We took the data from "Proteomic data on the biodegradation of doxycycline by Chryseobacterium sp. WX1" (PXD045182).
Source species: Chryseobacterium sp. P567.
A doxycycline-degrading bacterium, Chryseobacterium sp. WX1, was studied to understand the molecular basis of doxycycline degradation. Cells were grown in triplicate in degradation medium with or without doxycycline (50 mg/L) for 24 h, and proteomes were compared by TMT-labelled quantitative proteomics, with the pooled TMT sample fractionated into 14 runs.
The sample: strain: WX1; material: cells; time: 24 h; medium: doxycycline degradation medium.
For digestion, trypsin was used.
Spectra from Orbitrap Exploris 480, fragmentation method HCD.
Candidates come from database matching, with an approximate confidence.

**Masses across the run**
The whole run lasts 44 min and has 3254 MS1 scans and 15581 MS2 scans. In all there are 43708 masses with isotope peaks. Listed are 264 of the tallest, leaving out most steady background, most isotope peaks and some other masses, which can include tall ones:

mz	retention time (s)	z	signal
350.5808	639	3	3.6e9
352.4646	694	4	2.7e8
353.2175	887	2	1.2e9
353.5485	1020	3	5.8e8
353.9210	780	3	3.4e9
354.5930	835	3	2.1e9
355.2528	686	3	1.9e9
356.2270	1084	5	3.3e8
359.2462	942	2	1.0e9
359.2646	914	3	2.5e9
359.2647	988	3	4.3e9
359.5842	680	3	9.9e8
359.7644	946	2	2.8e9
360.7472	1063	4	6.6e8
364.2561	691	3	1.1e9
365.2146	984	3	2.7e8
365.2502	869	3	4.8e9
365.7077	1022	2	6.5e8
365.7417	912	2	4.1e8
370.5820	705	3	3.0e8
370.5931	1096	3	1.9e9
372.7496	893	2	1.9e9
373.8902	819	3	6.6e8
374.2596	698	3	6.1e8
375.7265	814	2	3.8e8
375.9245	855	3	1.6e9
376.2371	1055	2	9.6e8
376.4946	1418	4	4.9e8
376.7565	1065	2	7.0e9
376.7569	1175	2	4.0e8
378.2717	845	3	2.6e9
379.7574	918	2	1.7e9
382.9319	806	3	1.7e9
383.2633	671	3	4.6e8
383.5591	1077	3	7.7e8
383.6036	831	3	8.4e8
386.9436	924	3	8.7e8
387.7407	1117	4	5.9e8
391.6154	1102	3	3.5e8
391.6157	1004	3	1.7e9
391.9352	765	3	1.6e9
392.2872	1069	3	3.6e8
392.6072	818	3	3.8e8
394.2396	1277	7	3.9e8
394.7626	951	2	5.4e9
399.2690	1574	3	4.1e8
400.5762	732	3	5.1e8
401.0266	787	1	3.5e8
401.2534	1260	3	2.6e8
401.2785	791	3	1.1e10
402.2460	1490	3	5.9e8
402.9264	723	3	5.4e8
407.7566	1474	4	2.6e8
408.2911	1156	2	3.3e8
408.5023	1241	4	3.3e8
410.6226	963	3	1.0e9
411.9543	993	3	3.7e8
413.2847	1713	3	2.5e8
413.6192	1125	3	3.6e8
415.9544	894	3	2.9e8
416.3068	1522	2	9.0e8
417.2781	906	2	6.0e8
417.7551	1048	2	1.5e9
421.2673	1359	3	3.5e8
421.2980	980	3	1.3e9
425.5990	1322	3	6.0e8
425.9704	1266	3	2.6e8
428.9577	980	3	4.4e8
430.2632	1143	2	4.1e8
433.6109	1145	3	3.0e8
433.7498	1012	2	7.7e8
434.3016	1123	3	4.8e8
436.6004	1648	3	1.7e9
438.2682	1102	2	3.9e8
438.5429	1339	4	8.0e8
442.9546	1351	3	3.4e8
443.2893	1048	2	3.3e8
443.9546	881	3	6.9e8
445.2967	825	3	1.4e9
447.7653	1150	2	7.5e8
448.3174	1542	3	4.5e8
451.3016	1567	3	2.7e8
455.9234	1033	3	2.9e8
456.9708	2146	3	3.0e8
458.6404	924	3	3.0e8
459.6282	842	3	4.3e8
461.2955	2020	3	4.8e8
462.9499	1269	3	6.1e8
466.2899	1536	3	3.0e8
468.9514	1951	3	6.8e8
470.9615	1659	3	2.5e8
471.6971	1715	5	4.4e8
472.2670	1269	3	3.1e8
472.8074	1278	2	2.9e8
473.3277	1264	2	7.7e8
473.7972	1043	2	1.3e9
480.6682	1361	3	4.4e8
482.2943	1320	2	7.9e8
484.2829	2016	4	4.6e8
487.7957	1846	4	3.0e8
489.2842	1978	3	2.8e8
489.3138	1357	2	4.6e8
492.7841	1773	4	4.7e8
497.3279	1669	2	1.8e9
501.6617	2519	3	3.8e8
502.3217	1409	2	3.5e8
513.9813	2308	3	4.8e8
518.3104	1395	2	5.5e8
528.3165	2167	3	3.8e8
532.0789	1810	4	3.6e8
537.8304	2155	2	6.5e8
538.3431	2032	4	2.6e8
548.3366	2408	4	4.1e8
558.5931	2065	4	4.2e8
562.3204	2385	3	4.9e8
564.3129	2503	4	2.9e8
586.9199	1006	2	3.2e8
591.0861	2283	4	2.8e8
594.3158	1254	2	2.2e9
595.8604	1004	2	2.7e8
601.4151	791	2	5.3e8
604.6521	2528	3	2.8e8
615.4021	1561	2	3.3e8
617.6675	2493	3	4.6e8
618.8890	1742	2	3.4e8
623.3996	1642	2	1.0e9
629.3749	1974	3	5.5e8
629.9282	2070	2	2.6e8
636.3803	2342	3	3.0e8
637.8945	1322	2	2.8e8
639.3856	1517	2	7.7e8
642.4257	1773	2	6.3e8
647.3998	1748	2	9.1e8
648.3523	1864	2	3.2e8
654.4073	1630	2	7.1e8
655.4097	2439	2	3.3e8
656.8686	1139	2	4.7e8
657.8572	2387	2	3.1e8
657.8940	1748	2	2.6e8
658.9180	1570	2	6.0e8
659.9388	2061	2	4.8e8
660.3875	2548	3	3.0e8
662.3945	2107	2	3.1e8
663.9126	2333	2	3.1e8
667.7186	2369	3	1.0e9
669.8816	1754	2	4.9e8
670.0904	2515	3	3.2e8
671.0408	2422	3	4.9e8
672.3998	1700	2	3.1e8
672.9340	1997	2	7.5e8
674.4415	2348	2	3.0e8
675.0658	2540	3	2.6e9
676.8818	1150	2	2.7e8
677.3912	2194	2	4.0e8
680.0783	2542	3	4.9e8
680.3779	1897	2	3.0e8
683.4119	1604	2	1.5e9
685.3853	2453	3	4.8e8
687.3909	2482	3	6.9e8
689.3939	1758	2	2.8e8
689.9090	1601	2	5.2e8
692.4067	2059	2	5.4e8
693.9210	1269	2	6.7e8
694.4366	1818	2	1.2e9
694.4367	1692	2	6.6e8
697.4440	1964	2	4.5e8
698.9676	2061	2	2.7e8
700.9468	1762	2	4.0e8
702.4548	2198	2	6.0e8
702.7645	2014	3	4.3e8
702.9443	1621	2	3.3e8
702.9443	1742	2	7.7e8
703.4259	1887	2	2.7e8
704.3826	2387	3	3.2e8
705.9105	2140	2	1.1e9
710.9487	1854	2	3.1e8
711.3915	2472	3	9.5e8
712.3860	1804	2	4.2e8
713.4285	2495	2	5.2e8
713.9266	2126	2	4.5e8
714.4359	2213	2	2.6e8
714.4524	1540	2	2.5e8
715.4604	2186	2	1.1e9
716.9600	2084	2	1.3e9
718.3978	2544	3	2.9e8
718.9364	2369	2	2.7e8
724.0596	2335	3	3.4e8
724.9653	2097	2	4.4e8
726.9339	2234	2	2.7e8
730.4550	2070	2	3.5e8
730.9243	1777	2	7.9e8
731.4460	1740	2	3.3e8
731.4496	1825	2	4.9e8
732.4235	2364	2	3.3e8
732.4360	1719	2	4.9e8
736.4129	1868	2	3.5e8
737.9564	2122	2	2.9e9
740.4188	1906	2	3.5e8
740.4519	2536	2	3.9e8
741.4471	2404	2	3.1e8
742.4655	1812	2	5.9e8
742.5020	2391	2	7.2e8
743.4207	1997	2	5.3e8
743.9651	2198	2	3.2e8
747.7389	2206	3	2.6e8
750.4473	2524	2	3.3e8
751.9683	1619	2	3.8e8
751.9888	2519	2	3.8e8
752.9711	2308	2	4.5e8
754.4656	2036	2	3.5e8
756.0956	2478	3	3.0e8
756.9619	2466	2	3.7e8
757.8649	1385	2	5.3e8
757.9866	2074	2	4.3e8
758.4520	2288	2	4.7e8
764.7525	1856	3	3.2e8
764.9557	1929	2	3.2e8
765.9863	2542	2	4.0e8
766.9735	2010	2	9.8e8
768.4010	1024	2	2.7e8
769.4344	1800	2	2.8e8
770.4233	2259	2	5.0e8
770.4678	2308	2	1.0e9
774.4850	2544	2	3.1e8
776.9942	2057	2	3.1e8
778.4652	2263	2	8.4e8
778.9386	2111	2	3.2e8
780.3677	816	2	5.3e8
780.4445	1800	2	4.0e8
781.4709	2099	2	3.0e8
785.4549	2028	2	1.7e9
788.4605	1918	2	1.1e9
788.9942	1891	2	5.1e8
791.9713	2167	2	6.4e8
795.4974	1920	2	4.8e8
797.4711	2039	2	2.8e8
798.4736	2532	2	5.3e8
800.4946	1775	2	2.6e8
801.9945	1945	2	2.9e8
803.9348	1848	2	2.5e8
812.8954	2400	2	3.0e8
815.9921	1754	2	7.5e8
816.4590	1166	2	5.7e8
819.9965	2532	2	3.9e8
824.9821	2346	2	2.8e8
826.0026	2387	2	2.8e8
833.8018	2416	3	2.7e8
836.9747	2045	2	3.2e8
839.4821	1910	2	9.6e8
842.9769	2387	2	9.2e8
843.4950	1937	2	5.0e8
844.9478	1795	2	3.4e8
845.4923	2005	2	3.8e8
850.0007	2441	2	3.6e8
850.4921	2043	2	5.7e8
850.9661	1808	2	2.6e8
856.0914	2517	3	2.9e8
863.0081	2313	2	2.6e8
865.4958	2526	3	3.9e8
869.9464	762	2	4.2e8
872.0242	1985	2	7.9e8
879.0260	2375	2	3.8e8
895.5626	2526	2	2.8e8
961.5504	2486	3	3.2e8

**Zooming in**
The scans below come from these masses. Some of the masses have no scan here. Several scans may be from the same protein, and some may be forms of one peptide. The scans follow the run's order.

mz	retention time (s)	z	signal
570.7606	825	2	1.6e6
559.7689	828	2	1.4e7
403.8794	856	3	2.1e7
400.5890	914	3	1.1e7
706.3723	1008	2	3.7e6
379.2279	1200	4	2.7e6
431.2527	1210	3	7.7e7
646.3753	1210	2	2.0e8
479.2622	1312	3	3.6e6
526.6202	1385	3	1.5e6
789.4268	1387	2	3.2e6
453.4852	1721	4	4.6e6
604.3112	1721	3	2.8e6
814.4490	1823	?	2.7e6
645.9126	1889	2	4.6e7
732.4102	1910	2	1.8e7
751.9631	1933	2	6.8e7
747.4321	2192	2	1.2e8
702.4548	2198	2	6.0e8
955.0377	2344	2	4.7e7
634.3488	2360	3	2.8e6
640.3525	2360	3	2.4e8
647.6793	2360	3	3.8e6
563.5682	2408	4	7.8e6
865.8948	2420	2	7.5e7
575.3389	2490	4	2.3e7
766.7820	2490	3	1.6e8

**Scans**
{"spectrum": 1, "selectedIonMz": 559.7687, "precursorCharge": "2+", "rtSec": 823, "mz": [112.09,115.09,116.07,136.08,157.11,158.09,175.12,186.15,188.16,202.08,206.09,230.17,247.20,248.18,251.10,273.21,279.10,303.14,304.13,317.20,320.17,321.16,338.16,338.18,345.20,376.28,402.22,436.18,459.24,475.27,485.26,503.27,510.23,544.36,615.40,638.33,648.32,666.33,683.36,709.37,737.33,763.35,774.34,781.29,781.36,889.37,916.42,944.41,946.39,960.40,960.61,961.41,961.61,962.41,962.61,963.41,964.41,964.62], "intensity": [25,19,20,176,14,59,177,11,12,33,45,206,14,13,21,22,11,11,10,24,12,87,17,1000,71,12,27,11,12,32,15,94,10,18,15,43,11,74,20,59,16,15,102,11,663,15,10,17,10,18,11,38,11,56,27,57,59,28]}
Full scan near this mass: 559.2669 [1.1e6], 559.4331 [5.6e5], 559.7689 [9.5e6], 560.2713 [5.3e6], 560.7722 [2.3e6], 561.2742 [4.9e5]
Ranked matches: {"(tmt)-DGTYDYR": 0.99}
Peaks accounted for: immonium R-NH3 112.09, immonium Y 136.08, y1-H2O 157.11, y1-NH3 158.09, y1 175.12, cleaved tag 230.17, int. YD-CO 251.10, int. YD 279.10, a1 317.20, y2-H2O 320.17, y2-NH3 321.16, y2 338.18, b1 345.20, b2 402.22, y3-NH3 436.18, a3 475.27, b3-H2O 485.26, b3 503.27, a4 638.33, b4-H2O 648.32, b4 666.33, b5-H2O 763.35, y6 774.34, b5 781.36, a6 916.42, b6 944.41

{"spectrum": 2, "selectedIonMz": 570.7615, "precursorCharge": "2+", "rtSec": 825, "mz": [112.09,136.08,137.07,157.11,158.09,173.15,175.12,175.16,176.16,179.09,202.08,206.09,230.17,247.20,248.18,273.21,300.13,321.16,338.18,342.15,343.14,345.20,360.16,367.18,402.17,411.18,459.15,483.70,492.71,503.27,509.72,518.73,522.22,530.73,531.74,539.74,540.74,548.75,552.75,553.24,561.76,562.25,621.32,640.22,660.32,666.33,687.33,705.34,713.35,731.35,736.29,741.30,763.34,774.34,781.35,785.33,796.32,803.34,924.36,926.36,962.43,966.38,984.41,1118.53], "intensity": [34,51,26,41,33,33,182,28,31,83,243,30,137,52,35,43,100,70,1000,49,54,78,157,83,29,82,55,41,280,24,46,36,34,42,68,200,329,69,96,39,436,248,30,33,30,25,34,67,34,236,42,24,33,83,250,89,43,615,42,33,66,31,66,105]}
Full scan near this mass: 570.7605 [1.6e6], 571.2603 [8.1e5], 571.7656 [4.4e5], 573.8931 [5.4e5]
Against scan 1, the neutral mass is about 21.99 Da heavier. Shared peaks include scan 1's b1, b3, b4, y1 and y2. Shifted by that mass: scan 1's b5 to 803.34, y6 to 796.32.
Ranked matches: {"(tmt)-DGTYDYR with a sodium ion in place of a proton (+21.982 Da) (unlocalised)": 0.90}
Peaks accounted for: immonium R-NH3 112.09, immonium Y 136.08, y1-H2O 157.11, y1-NH3 158.09, y1 175.12, cleaved tag 230.17, y2-NH3 321.16, y2 338.18, b1 345.20, int. GTYD(na) 459.15, b3 503.27, precursor-H2O++ 561.76, precursor-NH3++ 562.25, b4 666.33, b5-H2O 785.33, y6 796.32, b5 803.34

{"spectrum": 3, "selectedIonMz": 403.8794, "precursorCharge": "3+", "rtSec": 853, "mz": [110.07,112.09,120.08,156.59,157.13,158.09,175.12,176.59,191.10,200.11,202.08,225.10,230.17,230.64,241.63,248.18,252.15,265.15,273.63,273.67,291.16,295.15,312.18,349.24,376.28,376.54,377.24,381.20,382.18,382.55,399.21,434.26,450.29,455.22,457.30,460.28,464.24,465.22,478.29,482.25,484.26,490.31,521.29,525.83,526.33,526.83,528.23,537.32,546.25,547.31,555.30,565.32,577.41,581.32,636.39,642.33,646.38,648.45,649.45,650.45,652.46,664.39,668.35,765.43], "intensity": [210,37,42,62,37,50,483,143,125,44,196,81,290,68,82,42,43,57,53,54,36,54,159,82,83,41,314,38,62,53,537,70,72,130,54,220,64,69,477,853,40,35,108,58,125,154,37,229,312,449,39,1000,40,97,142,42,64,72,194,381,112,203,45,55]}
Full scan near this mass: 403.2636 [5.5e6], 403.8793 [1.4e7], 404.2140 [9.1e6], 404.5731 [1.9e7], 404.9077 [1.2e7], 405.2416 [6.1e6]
Ranked matches: {"(tmt)-FTSVM(ox)SHR": 0.99}
Peaks accounted for: immonium H 110.07, immonium R-NH3 112.09, immonium F 120.08, y2++ 156.59, y1-NH3 158.09, y1 175.12, y3-H2O++ 191.10, y3++ 200.11, int. SH 225.10, cleaved tag 230.17, y4-CH4SO++ 241.63, y4++ 273.63, y2-NH3 295.15, y2 312.18, a1 349.24, b1 377.24, y3-H2O 381.20, y3-NH3 382.18, precursor-CH4SO+++ 382.55, y3 399.21, a2 450.29, b2-H2O 460.28, b2 478.29, y4-CH4SO 482.25, y4-H2O 528.23, a3 537.32, y4 546.25, b3-H2O 547.31, b3 565.32, y5-CH4SO 581.32, a4 636.39, b4-H2O 646.38, b4 664.39, y6-CH4SO 668.35

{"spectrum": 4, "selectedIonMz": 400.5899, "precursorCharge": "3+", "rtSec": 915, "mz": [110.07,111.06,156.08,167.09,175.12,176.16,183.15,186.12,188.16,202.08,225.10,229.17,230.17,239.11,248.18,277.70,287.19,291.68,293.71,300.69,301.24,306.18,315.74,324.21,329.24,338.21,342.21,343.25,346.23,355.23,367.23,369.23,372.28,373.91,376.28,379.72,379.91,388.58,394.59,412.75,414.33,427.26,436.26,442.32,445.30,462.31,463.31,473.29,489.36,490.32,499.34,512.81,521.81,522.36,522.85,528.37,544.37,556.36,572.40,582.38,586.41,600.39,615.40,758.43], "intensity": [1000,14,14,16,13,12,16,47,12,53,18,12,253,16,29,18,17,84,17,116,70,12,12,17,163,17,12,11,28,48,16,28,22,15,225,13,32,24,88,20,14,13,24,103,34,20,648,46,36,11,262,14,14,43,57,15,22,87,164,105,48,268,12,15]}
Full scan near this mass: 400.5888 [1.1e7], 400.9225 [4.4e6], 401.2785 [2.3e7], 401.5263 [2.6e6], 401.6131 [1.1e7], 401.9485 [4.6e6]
Ranked matches: {"(tmt)-VLGTHSK(tmt)": 0.95}
Peaks accounted for: immonium H 110.07, int. HS 225.10, cleaved tag 230.17, int. TH 239.11, y3-H2O++ 291.68, y3++ 300.69, a1 301.24, b1 329.24, y4-H2O++ 342.21, b5++ 369.23, y1 376.28, y5++ 379.72, precursor-H2O+++ 394.59, b6++ 412.75, a2 414.33, y6-H2O++ 427.26, y6++ 436.26, b2 442.32, y2-H2O 445.30, y2 463.31, b3 499.34, a4 572.40, b4-H2O 582.38, b4 600.39, y5 758.43

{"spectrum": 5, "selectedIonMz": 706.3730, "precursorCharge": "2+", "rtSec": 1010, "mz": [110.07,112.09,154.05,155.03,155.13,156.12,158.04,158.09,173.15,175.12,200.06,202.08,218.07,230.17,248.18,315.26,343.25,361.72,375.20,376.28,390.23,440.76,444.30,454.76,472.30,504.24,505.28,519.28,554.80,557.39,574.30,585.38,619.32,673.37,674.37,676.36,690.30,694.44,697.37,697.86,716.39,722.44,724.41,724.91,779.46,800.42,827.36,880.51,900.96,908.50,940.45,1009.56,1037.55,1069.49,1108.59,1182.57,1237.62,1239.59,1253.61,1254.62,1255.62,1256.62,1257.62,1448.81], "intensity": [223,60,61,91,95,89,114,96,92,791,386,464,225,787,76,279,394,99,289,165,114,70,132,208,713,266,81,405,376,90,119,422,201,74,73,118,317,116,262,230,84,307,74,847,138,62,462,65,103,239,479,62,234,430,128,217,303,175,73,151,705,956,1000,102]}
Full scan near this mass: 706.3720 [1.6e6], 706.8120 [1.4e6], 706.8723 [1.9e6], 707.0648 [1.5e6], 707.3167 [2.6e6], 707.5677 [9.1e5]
Ranked matches: {"(tmt)-LELHGEEAER": 0.99}
Peaks accounted for: immonium H 110.07, immonium R-NH3 112.09, y1-NH3 158.09, y1 175.12, cleaved tag 230.17, a1 315.26, b1 343.25, y3 375.20, b5++ 390.23, a2 444.30, b6++ 454.76, b2 472.30, y4 504.24, b7++ 519.28, b8++ 554.80, a3 557.39, b3 585.38, b9++ 619.32, y6 690.30, a4 694.44, precursor-H2O++ 697.37, precursor-NH3++ 697.86, b4 722.44, b5 779.46, y7 827.36, a6 880.51, b6 908.50, y8 940.45, a7 1009.56, b7 1037.55, y9 1069.49, b8 1108.59, b9 1237.62

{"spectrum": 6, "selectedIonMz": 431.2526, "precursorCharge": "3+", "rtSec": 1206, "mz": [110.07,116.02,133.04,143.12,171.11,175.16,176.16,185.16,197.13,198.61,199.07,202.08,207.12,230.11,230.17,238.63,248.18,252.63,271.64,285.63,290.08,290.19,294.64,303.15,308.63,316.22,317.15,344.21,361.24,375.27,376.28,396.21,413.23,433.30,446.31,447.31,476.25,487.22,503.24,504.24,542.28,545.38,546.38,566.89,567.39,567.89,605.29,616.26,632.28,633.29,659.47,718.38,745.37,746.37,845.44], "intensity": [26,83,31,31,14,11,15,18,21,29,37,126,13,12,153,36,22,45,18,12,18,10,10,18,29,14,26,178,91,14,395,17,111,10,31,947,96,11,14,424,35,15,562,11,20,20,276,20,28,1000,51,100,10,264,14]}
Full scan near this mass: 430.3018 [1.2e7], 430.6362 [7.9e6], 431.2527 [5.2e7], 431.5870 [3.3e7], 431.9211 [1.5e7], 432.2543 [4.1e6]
Ranked matches: {"(tmt)-NC(cam)EIVAK(tmt)": 0.99}
Peaks accounted for: immonium C(cam) 133.04, int. VA-CO 143.12, int. VA 171.11, cleaved tag 230.17, int. C(cam)E 290.08, a1 316.22, b1 344.21, y1 376.28, y2 447.31, a2 476.25, b2-NH3 487.22, b2 504.24, y3 546.38, a3 605.29, b3-NH3 616.26, b3 633.29, y4 659.47, a4 718.38, b4 746.37, b5 845.44

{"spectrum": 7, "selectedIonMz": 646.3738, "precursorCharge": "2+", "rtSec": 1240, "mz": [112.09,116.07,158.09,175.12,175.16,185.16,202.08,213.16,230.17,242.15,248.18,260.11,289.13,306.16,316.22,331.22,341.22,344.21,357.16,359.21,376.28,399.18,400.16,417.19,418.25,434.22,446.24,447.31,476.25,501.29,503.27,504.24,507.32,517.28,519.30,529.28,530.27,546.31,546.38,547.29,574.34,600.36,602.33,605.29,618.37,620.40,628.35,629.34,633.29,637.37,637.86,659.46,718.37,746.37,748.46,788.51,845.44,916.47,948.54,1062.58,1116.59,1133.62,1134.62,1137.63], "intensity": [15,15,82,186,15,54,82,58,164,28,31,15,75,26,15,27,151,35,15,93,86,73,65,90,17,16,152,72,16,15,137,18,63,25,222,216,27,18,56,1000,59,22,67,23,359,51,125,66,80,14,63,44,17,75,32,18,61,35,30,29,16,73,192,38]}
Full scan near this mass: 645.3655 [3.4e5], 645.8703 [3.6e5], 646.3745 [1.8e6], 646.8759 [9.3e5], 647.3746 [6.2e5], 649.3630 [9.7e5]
The same neutral mass as scan 6, at another charge. The peaks in common include scan 6's b2, b3, b4, b5, y1, y2, y3 and y4.
Ranked matches: {"(tmt)-NC(cam)EIVAK(tmt)": 0.90}
Peaks accounted for: cleaved tag 230.17, a1 316.22, b1 344.21, y1 376.28, y2 447.31, a2 476.25, b2 504.24, y3 546.38, a3 605.29, b3 633.29, precursor-H2O++ 637.37, precursor-NH3++ 637.86, y4 659.46, a4 718.37, b4 746.37, y5 788.51, b5 845.44, b6 916.47, y6 948.54

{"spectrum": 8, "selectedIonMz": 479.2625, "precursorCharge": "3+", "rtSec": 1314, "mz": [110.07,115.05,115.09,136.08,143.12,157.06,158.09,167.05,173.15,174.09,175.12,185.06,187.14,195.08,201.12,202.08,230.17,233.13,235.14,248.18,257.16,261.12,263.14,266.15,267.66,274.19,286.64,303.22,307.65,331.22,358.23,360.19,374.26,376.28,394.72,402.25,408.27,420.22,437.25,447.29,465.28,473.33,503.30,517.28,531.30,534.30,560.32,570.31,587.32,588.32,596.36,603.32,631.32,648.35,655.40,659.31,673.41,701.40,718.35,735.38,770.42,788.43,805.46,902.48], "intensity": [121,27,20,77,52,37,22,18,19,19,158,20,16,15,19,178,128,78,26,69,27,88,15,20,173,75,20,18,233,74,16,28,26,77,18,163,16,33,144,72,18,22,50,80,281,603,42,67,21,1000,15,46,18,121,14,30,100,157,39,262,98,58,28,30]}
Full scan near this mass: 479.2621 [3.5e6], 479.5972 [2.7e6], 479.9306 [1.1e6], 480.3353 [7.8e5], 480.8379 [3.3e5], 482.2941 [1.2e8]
Ranked matches: {"(tmt)-TAEGISNPYVR": 0.99}
Peaks accounted for: immonium Y 136.08, y1-NH3 158.09, y1 175.12, int. IS 201.12, cleaved tag 230.17, int. PY-CO 233.13, int. YV-CO 235.14, y2-NH3 257.16, int. PY 261.12, int. YV 263.14, y4++ 267.66, y2 274.19, a1 303.22, b1 331.22, int. PYV 360.19, a2 374.26, b2 402.25, y3-NH3 420.22, y3 437.25, a3 503.30, y4-NH3 517.28, b3 531.30, y4 534.30, a4 560.32, b4-H2O 570.31, b4 588.32, y5-NH3 631.32, y5 648.35, a5 673.41, b5 701.40, y6-NH3 718.35, y6 735.38, b6-H2O 770.42, b6 788.43, b7 902.48

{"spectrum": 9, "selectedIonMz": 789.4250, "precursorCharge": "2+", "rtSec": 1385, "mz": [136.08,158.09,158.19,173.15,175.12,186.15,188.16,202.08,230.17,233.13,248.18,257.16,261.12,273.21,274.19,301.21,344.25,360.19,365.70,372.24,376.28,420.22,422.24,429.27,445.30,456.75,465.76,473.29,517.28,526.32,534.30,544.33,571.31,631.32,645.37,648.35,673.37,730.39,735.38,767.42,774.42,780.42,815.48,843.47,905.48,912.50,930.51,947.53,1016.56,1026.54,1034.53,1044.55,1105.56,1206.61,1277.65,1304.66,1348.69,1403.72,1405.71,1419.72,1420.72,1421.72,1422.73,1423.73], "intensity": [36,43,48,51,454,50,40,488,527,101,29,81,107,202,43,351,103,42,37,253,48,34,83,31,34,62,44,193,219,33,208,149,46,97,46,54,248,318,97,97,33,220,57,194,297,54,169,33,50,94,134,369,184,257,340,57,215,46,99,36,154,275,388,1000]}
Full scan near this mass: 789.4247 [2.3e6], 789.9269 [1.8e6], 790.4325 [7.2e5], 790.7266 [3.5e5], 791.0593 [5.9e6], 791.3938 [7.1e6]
Compared with scan 8, this peptide measures about 142.07 Da heavier. Recurring here: scan 8's y1, y2, y4, y5 and y6. Moved by the same mass: that scan's b1 to 473.29 (b3 here), b2 to 544.33 (b4 here), b3 to 673.37 (b5 here), b4 to 730.39 (b6 here), b5 to 843.47 (b7 here).
Ranked matches: {"(tmt)-AATAEGISNPYVR": 0.99}
Peaks accounted for: immonium Y 136.08, y1-NH3 158.09, y1 175.12, cleaved tag 230.17, int. PY-CO 233.13, y2-NH3 257.16, int. PY 261.12, a1 273.21, y2 274.19, b1 301.21, a2 344.25, int. PYV 360.19, b2 372.24, y3-NH3 420.22, a3 445.30, b3 473.29, y4-NH3 517.28, b4-H2O 526.32, y4 534.30, b4 544.33, y5-NH3 631.32, a5 645.37, y5 648.35, b5 673.37, b6 730.39, y6 735.38, precursor-H2O++ 780.42, a7 815.48, b7 843.47, y8 905.48, b8-H2O 912.50, b8 930.51, a9 1016.56, b9-H2O 1026.54, y9 1034.53, b9 1044.55, y10 1105.56, y11 1206.61, y12 1277.65, b11 1304.66

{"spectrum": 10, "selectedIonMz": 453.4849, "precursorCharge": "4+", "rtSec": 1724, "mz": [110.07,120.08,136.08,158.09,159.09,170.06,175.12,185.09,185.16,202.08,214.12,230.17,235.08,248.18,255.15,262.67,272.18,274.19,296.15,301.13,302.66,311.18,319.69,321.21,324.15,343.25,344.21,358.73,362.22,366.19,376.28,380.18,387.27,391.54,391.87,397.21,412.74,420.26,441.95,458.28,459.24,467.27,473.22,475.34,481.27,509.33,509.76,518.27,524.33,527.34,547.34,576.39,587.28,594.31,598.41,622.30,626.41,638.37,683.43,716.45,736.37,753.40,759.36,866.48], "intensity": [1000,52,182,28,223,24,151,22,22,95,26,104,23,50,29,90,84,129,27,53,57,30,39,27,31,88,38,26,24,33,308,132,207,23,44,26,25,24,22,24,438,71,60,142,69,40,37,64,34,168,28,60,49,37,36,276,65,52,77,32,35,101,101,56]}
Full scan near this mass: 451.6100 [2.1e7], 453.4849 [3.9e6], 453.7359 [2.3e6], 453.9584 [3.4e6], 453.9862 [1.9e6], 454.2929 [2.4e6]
Ranked matches: {"(tmt)-GGN(deam)YHWIDNHLVR": 0.99}
Peaks accounted for: immonium H 110.07, immonium Y 136.08, y1-NH3 158.09, immonium W 159.09, y1 175.12, cleaved tag 230.17, y4++ 262.67, y2 274.19, int. HW-CO 296.15, int. YH 301.13, y5-NH3++ 311.18, y5++ 319.69, int. HW 324.15, b2 344.21, b5++ 380.18, y3 387.27, y9+++ 397.21, b3 459.24, b6++ 473.22, y8-NH3++ 518.27, y4 524.33, b8++ 587.28, a4 594.31, b4 622.30, y5 638.37, y6-NH3 736.37, y6 753.40, b5 759.36, y7 866.48

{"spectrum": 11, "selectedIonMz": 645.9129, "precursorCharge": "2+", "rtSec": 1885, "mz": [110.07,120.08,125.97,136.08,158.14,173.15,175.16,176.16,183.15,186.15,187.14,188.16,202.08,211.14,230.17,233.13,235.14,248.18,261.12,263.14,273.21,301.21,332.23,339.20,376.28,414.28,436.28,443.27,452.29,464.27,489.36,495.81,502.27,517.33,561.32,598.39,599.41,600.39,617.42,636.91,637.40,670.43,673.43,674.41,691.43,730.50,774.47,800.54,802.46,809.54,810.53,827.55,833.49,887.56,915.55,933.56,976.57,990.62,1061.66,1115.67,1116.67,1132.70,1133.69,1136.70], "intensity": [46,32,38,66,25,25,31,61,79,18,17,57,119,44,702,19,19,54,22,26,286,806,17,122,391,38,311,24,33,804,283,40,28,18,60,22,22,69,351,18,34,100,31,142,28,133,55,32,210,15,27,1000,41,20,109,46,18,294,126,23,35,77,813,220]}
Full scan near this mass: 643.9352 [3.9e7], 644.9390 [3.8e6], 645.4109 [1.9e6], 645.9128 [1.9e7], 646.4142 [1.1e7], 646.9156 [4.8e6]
Ranked matches: {"(tmt)-AYPIQLK(tmt)": 0.99}
Peaks accounted for: immonium Y 136.08, int. PI-CO 183.15, int. PI 211.14, cleaved tag 230.17, int. YP-CO 233.13, int. YP 261.12, a1 273.21, b1 301.21, int. PIQ 339.20, y1 376.28, y5++ 414.28, a2 436.28, int. PIQL 452.29, b2 464.27, y2 489.36, y6++ 495.81, int. YPIQ 502.27, b3 561.32, y3-H2O 599.41, y3-NH3 600.39, y3 617.42, precursor-H2O++ 636.91, precursor-NH3++ 637.40, b4 674.41, y4 730.50, a5 774.47, b5 802.46, y5-NH3 810.53, y5 827.55, a6 887.56, b6 915.55, y6 990.62

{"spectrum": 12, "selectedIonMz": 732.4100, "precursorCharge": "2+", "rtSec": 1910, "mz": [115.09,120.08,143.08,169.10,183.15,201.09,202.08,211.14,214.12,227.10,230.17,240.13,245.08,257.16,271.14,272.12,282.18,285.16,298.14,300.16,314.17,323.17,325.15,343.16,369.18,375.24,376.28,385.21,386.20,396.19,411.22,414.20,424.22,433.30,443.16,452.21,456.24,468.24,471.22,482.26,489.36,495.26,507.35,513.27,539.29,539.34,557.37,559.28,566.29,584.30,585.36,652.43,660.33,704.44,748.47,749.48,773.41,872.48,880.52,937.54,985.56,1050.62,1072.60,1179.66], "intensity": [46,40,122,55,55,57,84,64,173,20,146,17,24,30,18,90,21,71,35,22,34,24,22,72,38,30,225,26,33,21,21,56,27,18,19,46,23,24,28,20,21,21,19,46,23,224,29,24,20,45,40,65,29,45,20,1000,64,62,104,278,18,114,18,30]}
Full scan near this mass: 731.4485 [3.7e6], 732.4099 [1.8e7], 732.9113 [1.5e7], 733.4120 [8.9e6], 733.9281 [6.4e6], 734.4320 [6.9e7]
Ranked matches: {"AAAAELGMPLYK(tmt)": 0.99}
Peaks accounted for: a2 115.09, b2 143.08, int. PL-CO 183.15, int. AE 201.09, int. PL 211.14, b3 214.12, cleaved tag 230.17, a4 257.16, int. AAE 272.12, b4 285.16, int. ELG 300.16, int. AEL 314.17, int. AAAE 343.16, y1 376.28, int. AAEL 385.21, a5 386.20, b5-H2O 396.19, b5 414.20, y2 539.34, b7-H2O 566.29, b7 584.30, y3 652.43, y4 749.48, y5 880.52, y6 937.54, y7 1050.62, y8 1179.66

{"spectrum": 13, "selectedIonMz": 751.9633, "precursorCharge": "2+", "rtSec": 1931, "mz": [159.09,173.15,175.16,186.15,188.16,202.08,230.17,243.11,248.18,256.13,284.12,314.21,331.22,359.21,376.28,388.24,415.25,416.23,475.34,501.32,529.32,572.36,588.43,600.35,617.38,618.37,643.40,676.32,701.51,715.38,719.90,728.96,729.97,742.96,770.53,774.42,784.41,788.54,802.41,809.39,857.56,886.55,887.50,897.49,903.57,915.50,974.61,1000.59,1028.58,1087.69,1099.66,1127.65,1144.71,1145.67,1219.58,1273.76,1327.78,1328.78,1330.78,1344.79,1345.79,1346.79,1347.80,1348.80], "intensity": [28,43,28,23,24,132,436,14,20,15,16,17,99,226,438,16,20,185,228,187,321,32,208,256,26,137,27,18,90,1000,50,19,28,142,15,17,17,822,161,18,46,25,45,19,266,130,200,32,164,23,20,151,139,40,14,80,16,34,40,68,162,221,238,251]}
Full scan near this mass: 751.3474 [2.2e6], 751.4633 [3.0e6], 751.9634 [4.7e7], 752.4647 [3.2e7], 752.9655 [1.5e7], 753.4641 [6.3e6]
Ranked matches: {"(tmt)-EGIAN(deam)SILVK(tmt)": 0.99}
Peaks accounted for: cleaved tag 230.17, int. SIL 314.21, a1 331.22, b1 359.21, y1 376.28, a2 388.24, b2 416.23, y2 475.34, a3 501.32, b3 529.32, a4 572.36, y3 588.43, b4 600.35, y4 701.51, b5 715.38, precursor-H2O++ 742.96, y5-H2O 770.53, a6 774.42, b6-H2O 784.41, y5 788.54, b6 802.41, y6-NH3 886.55, a7 887.50, b7-H2O 897.49, y6 903.57, b7 915.50, y7 974.61, a8 1000.59, b8 1028.58, y8 1087.69, a9 1099.66, b9 1127.65, y9 1144.71

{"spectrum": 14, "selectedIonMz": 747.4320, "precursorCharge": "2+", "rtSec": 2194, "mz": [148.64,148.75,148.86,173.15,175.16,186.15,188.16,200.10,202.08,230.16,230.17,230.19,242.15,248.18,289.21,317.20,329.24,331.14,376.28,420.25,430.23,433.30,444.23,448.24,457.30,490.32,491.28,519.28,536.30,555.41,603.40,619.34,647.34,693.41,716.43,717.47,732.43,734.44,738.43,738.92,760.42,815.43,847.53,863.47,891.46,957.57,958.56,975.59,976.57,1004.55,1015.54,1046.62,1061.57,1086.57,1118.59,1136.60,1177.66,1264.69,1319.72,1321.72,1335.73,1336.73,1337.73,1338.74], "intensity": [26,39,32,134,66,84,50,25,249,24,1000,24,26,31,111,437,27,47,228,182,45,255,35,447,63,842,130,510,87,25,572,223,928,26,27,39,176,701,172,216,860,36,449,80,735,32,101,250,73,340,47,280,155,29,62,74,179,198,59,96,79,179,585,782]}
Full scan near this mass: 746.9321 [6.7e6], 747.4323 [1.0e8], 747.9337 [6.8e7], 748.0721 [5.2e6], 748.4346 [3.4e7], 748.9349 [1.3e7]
Ranked matches: {"(tmt)-SMAQLMLGGK(tmt)": 0.99}
Peaks accounted for: int. AQ 200.10, cleaved tag 230.17, int. QL 242.15, a1 289.21, b1 317.20, int. MAQ 331.14, y1 376.28, a2 420.25, b2-H2O 430.23, y2 433.30, int. MAQL 444.23, b2 448.24, y3 490.32, a3 491.28, b3 519.28, y4 603.40, a4 619.34, b4 647.34, a5 732.43, y5 734.44, precursor-H2O++ 738.43, precursor-NH3++ 738.92, b5 760.42, y6 847.53, a6 863.47, b6 891.46, y7-NH3 958.56, y7 975.59, b7 1004.55, y8 1046.62, b8 1061.57, b9 1118.59, y9 1177.66

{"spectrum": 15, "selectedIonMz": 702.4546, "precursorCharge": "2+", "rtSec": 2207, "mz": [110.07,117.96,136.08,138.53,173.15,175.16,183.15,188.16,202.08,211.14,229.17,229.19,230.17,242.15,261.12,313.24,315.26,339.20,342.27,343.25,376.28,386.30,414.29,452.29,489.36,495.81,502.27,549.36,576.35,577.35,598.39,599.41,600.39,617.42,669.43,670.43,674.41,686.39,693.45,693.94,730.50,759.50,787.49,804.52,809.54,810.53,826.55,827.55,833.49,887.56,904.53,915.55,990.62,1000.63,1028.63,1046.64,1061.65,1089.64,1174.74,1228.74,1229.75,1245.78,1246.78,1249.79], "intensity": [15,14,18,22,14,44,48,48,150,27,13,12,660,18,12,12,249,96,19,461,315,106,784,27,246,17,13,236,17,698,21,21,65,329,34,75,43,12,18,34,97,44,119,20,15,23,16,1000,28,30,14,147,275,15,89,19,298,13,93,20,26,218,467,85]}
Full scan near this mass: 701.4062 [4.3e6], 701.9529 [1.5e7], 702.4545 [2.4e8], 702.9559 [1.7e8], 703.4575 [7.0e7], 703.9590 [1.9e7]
Relative to scan 11, this peptide measures about 113.08 Da heavier. Shared peaks include that scan's y1, y2, y3, y4, y5, y6 and y6++. Shifted by that mass: that scan's b1 to 414.29 (b2 here), b2 to 577.35 (b3 here), b3 to 674.41 (b4 here), b4 to 787.49 (b5 here), b5 to 915.55 (b6 here).
Ranked matches: {"(tmt)-LAYPIQLK(tmt)": 0.99}
Peaks accounted for: immonium Y 136.08, int. PI-CO 183.15, int. PI 211.14, cleaved tag 230.17, int. IQ 242.15, int. YP 261.12, a1 315.26, int. PIQ 339.20, b1 343.25, y1 376.28, a2 386.30, b2 414.29, int. PIQL 452.29, y2 489.36, y6++ 495.81, int. YPIQ 502.27, a3 549.36, b3 577.35, y3-H2O 599.41, y3-NH3 600.39, y3 617.42, b4 674.41, precursor-H2O++ 693.45, precursor-NH3++ 693.94, y4 730.50, a5 759.50, b5 787.49, y5-NH3 810.53, y5 827.55, a6 887.56, b6 915.55, y6 990.62, b7 1028.63, y7 1061.65

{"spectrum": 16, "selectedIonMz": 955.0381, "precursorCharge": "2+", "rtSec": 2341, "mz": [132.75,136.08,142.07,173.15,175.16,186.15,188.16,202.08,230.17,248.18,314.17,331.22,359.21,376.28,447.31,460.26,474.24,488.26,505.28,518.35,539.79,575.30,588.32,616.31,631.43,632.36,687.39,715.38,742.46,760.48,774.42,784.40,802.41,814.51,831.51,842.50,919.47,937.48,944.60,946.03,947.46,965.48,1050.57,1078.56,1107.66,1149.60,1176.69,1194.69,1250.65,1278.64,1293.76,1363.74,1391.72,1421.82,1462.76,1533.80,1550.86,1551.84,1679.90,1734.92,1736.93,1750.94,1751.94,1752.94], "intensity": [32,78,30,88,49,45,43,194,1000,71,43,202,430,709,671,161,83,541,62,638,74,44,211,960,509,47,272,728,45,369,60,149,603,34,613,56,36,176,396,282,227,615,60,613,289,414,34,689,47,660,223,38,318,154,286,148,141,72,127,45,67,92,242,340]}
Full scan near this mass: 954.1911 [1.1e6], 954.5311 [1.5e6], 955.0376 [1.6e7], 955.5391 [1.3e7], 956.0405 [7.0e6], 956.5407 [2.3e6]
Ranked matches: {"(tmt)-EEQVSYLAELAAK(tmt)": 0.99}
Peaks accounted for: immonium Y 136.08, cleaved tag 230.17, int. LAE 314.17, a1 331.22, b1 359.21, y1 376.28, y2 447.31, a2 460.26, b2 488.26, y3 518.35, a3 588.32, b3 616.31, y4 631.43, a4 687.39, b4 715.38, y5-H2O 742.46, y5 760.48, a5 774.42, b5-H2O 784.40, b5 802.41, y6 831.51, a6 937.48, y7 944.60, precursor-H2O++ 946.03, b6-H2O 947.46, b6 965.48, a7 1050.57, b7 1078.56, y8 1107.66, b8 1149.60, y9-H2O 1176.69, y9 1194.69, a9 1250.65, b9 1278.64, y10 1293.76, a10 1363.74, b10 1391.72, y11 1421.82, b11 1462.76, b12 1533.80, y12 1550.86

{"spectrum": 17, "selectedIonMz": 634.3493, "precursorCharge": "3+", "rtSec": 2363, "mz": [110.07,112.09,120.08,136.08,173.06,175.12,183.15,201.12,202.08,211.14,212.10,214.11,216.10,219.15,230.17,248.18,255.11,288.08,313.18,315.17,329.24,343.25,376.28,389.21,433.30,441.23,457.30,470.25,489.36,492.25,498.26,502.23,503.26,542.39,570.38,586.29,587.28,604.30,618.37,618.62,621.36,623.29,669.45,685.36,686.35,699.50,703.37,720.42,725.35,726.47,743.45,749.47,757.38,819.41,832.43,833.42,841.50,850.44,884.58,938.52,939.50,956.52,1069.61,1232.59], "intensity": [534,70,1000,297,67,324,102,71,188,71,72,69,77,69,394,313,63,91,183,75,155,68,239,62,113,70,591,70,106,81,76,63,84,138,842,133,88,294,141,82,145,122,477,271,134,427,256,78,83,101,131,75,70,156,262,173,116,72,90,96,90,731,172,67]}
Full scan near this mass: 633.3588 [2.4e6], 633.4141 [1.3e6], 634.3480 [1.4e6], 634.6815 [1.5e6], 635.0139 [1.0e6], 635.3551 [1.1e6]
Ranked matches: {"(tmt)-VQLVGDDLFVT(-h2o)NVDR": 0.30}
Peaks accounted for: immonium R-NH3 112.09, immonium F 120.08, int. GD 173.06, y1 175.12, cleaved tag 230.17, int. GDD 288.08, b1 329.24, y3 389.21, b2 457.30, y4 503.26, a3 542.39, b3 570.38, y5 586.29, b4 669.45, y6 685.36, b5 726.47, y7 832.43, b6 841.50, b7-H2O 938.52, b7-NH3 939.50, b7 956.52, b8 1069.61, y11 1232.59

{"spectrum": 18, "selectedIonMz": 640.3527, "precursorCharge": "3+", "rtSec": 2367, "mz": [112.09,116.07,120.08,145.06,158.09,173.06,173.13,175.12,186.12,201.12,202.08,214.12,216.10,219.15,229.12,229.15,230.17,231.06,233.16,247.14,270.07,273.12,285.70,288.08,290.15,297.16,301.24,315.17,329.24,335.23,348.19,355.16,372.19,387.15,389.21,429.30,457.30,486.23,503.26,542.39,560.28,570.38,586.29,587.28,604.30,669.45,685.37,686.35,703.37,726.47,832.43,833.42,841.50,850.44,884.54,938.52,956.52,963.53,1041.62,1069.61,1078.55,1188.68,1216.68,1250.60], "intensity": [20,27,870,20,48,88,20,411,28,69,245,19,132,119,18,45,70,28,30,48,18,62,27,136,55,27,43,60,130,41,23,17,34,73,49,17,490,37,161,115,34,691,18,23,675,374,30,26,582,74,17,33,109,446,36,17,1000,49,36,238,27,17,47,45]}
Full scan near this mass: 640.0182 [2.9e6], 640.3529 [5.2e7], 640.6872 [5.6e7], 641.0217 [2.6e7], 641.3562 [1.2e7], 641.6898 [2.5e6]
Ranked matches: {"(tmt)-VQLVGDDLFVTNVDR": 0.99}
Peaks accounted for: immonium R-NH3 112.09, immonium F 120.08, int. GD-CO 145.06, y1-NH3 158.09, int. GD 173.06, int. VT-CO 173.13, y1 175.12, int. NV-CO 186.12, int. VT 201.12, int. NV 214.12, int. TN 216.10, int. FV-CO 219.15, int. DL 229.12, cleaved tag 230.17, int. DD 231.06, int. FV 247.14, y2-NH3 273.12, int. GDD 288.08, y2 290.15, int. VTN-H2O 297.16, a1 301.24, int. VTN 315.17, b1 329.24, int. FVT 348.19, y3-NH3 372.19, int. VGDD 387.15, y3 389.21, a2 429.30, b2 457.30, y4-NH3 486.23, y4 503.26, a3 542.39, b3 570.38, y5-H2O 586.29, y5-NH3 587.28, y5 604.30, b4 669.45, y6-H2O 685.37, y6-NH3 686.35, y6 703.37, b5 726.47, y7-H2O 832.43, y7-NH3 833.42, b6 841.50, y7 850.44, b7-H2O 938.52, b7 956.52, y8 963.53, a8 1041.62, b8 1069.61, y9 1078.55, a9 1188.68, b9 1216.68, y11 1250.60

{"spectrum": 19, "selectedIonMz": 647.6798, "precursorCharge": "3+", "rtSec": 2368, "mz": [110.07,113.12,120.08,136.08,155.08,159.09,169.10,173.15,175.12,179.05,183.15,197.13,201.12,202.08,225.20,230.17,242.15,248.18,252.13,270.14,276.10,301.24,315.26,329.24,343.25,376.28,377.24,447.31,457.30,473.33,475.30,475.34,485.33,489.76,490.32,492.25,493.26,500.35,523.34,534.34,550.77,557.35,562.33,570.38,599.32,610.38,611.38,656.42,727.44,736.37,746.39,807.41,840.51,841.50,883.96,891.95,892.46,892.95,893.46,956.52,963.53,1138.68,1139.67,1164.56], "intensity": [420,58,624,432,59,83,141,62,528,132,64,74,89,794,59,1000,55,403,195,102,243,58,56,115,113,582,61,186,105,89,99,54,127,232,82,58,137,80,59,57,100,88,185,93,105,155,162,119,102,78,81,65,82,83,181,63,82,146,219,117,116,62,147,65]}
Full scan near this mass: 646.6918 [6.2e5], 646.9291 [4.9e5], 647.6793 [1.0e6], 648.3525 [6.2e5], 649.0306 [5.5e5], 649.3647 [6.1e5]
Compared with scan 18, the neutral mass is about 21.98 Da heavier. Shared peaks include that scan's b1, b2, b3, b6, y1 and y8.
Ranked matches: {"(tmt)-VQLVGDDLFVTNVDR, carrying a sodium ion in place of a proton (+21.982 Da) at an undetermined site": 0.90}
Peaks accounted for: immonium F 120.08, y1 175.12, cleaved tag 230.17, y4++ 252.13, a1 301.24, b1 329.24, b2 457.30, y9++ 550.77, b3 570.38, b6 841.50, y8 963.53

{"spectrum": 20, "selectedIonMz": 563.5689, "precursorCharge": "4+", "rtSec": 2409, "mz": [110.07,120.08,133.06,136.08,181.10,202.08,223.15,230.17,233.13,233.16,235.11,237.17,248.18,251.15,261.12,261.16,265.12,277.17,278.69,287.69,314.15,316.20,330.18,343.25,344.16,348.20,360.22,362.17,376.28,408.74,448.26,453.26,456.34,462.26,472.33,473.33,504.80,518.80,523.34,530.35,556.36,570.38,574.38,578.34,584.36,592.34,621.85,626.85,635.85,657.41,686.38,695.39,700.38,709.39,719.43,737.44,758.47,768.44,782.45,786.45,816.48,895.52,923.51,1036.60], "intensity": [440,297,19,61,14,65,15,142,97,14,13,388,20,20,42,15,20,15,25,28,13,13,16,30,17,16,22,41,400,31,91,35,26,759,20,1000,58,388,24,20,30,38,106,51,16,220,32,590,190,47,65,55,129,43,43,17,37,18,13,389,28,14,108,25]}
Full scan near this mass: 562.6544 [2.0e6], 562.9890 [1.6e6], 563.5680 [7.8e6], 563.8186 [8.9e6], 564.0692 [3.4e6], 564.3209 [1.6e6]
Ranked matches: {"(tmt)-LINSEHLFSFPYTPK(tmt)": 0.99}
Peaks accounted for: immonium H 110.07, immonium F 120.08, immonium Y 136.08, int. HL-CO 223.15, cleaved tag 230.17, int. PY-CO 233.13, int. LF-CO 233.16, int. FS 235.11, y2++ 237.17, int. HL 251.15, int. PY 261.12, int. LF 261.16, int. YT 265.12, y3-H2O++ 278.69, y3++ 287.69, b1 343.25, int. PYT-H2O 344.16, y4-H2O++ 360.22, int. PYT 362.17, y1 376.28, y5-H2O++ 408.74, b6-H2O++ 453.26, b2 456.34, b6++ 462.26, y2 473.33, b7++ 518.80, y3-H2O 556.36, b3 570.38, y3 574.38, b8++ 592.34, b9-H2O++ 626.85, b9++ 635.85, b4 657.41, b10-H2O++ 700.38, b10++ 709.39, y4-H2O 719.43, y4 737.44, a5 758.47, b5-H2O 768.44, b5 786.45, y5-H2O 816.48, a6 895.52, b6 923.51, b7 1036.60

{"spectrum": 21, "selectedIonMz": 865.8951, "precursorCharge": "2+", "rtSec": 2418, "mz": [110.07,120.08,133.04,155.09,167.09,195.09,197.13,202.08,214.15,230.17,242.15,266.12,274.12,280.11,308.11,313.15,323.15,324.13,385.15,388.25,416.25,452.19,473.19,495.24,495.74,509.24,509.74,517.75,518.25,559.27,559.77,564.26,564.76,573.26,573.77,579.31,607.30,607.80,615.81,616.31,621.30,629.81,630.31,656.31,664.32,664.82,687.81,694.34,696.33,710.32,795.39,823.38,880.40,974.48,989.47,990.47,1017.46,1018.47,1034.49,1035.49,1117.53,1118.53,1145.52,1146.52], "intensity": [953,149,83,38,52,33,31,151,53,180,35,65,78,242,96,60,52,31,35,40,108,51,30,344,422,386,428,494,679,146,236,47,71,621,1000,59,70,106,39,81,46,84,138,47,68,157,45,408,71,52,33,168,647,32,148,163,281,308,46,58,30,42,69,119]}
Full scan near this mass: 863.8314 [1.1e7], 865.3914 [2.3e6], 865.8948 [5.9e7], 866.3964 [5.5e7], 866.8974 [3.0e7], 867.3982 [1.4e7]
Ranked matches: {"(tmt)-WYDEGHQIC(cam)FF": 0.99}
Peaks accounted for: immonium H 110.07, immonium F 120.08, immonium C(cam) 133.04, cleaved tag 230.17, y2 313.15, int. GHQ 323.15, int. EGH 324.13, a1 388.25, b1 416.25, int. EGHQ 452.19, y3 473.19, b6++ 509.24, b6++ isotope 509.74, b7-H2O++ 564.26, b7++ 573.26, b2 579.31, b8++ 629.81, b3 694.34, a4 795.39, b4 823.38, b5 880.40, a6 989.47, a6 isotope 990.47, b6 1017.46, b6 isotope 1018.47, a7 1117.53, b7 1145.52

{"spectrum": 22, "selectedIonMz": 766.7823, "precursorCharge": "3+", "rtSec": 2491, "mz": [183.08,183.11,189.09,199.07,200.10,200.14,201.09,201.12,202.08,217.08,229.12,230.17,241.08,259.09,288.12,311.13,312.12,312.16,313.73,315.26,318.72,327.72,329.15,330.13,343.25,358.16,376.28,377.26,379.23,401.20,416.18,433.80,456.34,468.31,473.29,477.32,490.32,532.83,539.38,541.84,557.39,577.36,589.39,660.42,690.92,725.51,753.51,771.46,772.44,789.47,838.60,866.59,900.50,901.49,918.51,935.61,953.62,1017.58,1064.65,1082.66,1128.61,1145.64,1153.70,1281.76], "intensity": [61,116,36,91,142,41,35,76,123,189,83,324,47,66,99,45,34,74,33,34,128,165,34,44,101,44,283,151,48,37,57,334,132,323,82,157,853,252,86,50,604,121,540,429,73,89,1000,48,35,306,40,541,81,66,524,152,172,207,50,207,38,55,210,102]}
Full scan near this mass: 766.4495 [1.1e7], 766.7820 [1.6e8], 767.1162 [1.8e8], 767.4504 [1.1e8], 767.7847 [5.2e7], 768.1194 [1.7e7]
Ranked matches: {"(tmt)-ILTPVLSEAQVEEAVNK(tmt)": 0.99}
Peaks accounted for: int. EA-H2O 183.08, int. LS-H2O 183.11, int. SE-CO 189.09, int. SE-H2O 199.07, int. AQ 200.10, int. EA 201.09, int. LS 201.12, int. SE 217.08, int. VE 229.12, cleaved tag 230.17, int. EE-H2O 241.08, int. EE 259.09, int. SEA 288.12, int. EAQ-H2O 311.13, int. EEA-H2O 312.12, a1 315.26, int. EAQ 329.15, int. EEA 330.13, b1 343.25, int. VEE 358.16, y1 376.28, int. LSEA 401.20, int. SEAQ 416.18, b2 456.34, y2-NH3 473.29, y2 490.32, b3-H2O 539.38, b3 557.39, y3 589.39, y4 660.42, a5 725.51, b5 753.51, y5-H2O 771.46, y5-NH3 772.44, y5 789.47, a6 838.60, b6 866.59, y6-H2O 900.50, y6-NH3 901.49, y6 918.51, b7-H2O 935.61, b7 953.62, y7 1017.58, b8-H2O 1064.65, b8 1082.66, y8-NH3 1128.61, y8 1145.64, b9 1153.70, b10 1281.76

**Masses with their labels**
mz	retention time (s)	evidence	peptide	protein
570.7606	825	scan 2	(tmt)-DGTYDYR with a sodium ion in place of a proton (+21.982 Da) (unlocalised)	eno
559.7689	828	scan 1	(tmt)-DGTYDYR	eno
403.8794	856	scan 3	(tmt)-FTSVM(ox)SHR	eno
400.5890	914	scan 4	(tmt)-VLGTHSK(tmt)	Uncharacterized protein (A0A411DQ22)
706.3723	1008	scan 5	(tmt)-LELHGEEAER	Dihydrodipicolinate synthase family protein (A0A411DL42)
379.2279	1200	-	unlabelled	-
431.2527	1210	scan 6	(tmt)-NC(cam)EIVAK(tmt)	rpsF
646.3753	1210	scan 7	(tmt)-NC(cam)EIVAK(tmt)	rpsF
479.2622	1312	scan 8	(tmt)-TAEGISNPYVR	Dihydrodipicolinate synthase family protein (A0A411DL42)
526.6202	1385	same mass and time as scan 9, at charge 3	(tmt)-AATAEGISNPYVR	Dihydrodipicolinate synthase family protein (A0A411DL42)
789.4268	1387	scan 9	(tmt)-AATAEGISNPYVR	Dihydrodipicolinate synthase family protein (A0A411DL42)
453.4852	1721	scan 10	(tmt)-GGN(deam)YHWIDNHLVR	Phosphoheptose isomerase (A0A411DLV9)
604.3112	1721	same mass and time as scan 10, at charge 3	(tmt)-GGN(deam)YHWIDNHLVR	Phosphoheptose isomerase (A0A411DLV9)
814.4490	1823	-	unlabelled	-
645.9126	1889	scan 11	(tmt)-AYPIQLK(tmt)	rpsF
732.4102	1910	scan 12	AAAAELGMPLYK(tmt)	eno
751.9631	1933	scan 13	(tmt)-EGIAN(deam)SILVK(tmt)	eno
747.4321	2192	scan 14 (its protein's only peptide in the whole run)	(tmt)-SMAQLMLGGK(tmt)	Ubiquinone-dependent pyruvate dehydrogenase (A0A411DP70) (rests on one peptide)
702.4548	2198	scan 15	(tmt)-LAYPIQLK(tmt)	rpsF
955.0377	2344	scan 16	(tmt)-EEQVSYLAELAAK(tmt)	eno
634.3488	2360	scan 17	(tmt)-VQLVGDDLFVT(-h2o)NVDR (only a guess)	eno, if the peptide is right
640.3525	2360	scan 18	(tmt)-VQLVGDDLFVTNVDR	eno
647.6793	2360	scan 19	(tmt)-VQLVGDDLFVTNVDR with a sodium ion in place of a proton (+21.982 Da) (unlocalised)	eno
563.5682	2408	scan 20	(tmt)-LINSEHLFSFPYTPK(tmt)	Uncharacterized protein (A0A411DQ22)
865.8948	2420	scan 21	(tmt)-WYDEGHQIC(cam)FF	Phosphoheptose isomerase (A0A411DLV9)
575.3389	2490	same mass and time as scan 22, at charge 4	(tmt)-ILTPVLSEAQVEEAVNK(tmt)	rpsF
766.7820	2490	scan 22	(tmt)-ILTPVLSEAQVEEAVNK(tmt)	rpsF

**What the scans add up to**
- Scans 1, 2, 3, 12, 13, 16, 18 and 19: 6 peptides of Enolase (eno, A0AAD0YXQ1, Chryseobacterium indologenes). These scans cover residues 120-131, 250-256, 269-281, 310-324, 331-340 and 362-369 of its 430 residues. Scan 17 may belong here too.
- Scans 4 and 20: 2 peptides of Uncharacterized protein (EU348_15205, A0A411DQ22, Chryseobacterium indologenes). These scans cover residues 9-15 and 60-74 of its 131 residues.
- Scans 5, 8 and 9: 3 peptides of Dihydrodipicolinate synthase family protein (EU348_07825, A0A411DL42, Chryseobacterium indologenes). These scans cover residues 260-272 and 276-285 of its 307 residues.
- Scans 6, 7, 11, 15 and 22: 4 peptides of Small ribosomal subunit protein bS6 (rpsF, A0A411DL44, Chryseobacterium indologenes). These scans cover residues 9-25, 34-40 and 48-55 of its 113 residues.
- Scans 10 and 21: 2 peptides of Phosphoheptose isomerase (EU348_09220, A0A411DLV9, Chryseobacterium indologenes). These scans cover residues 56-66 and 98-110 of its 136 residues.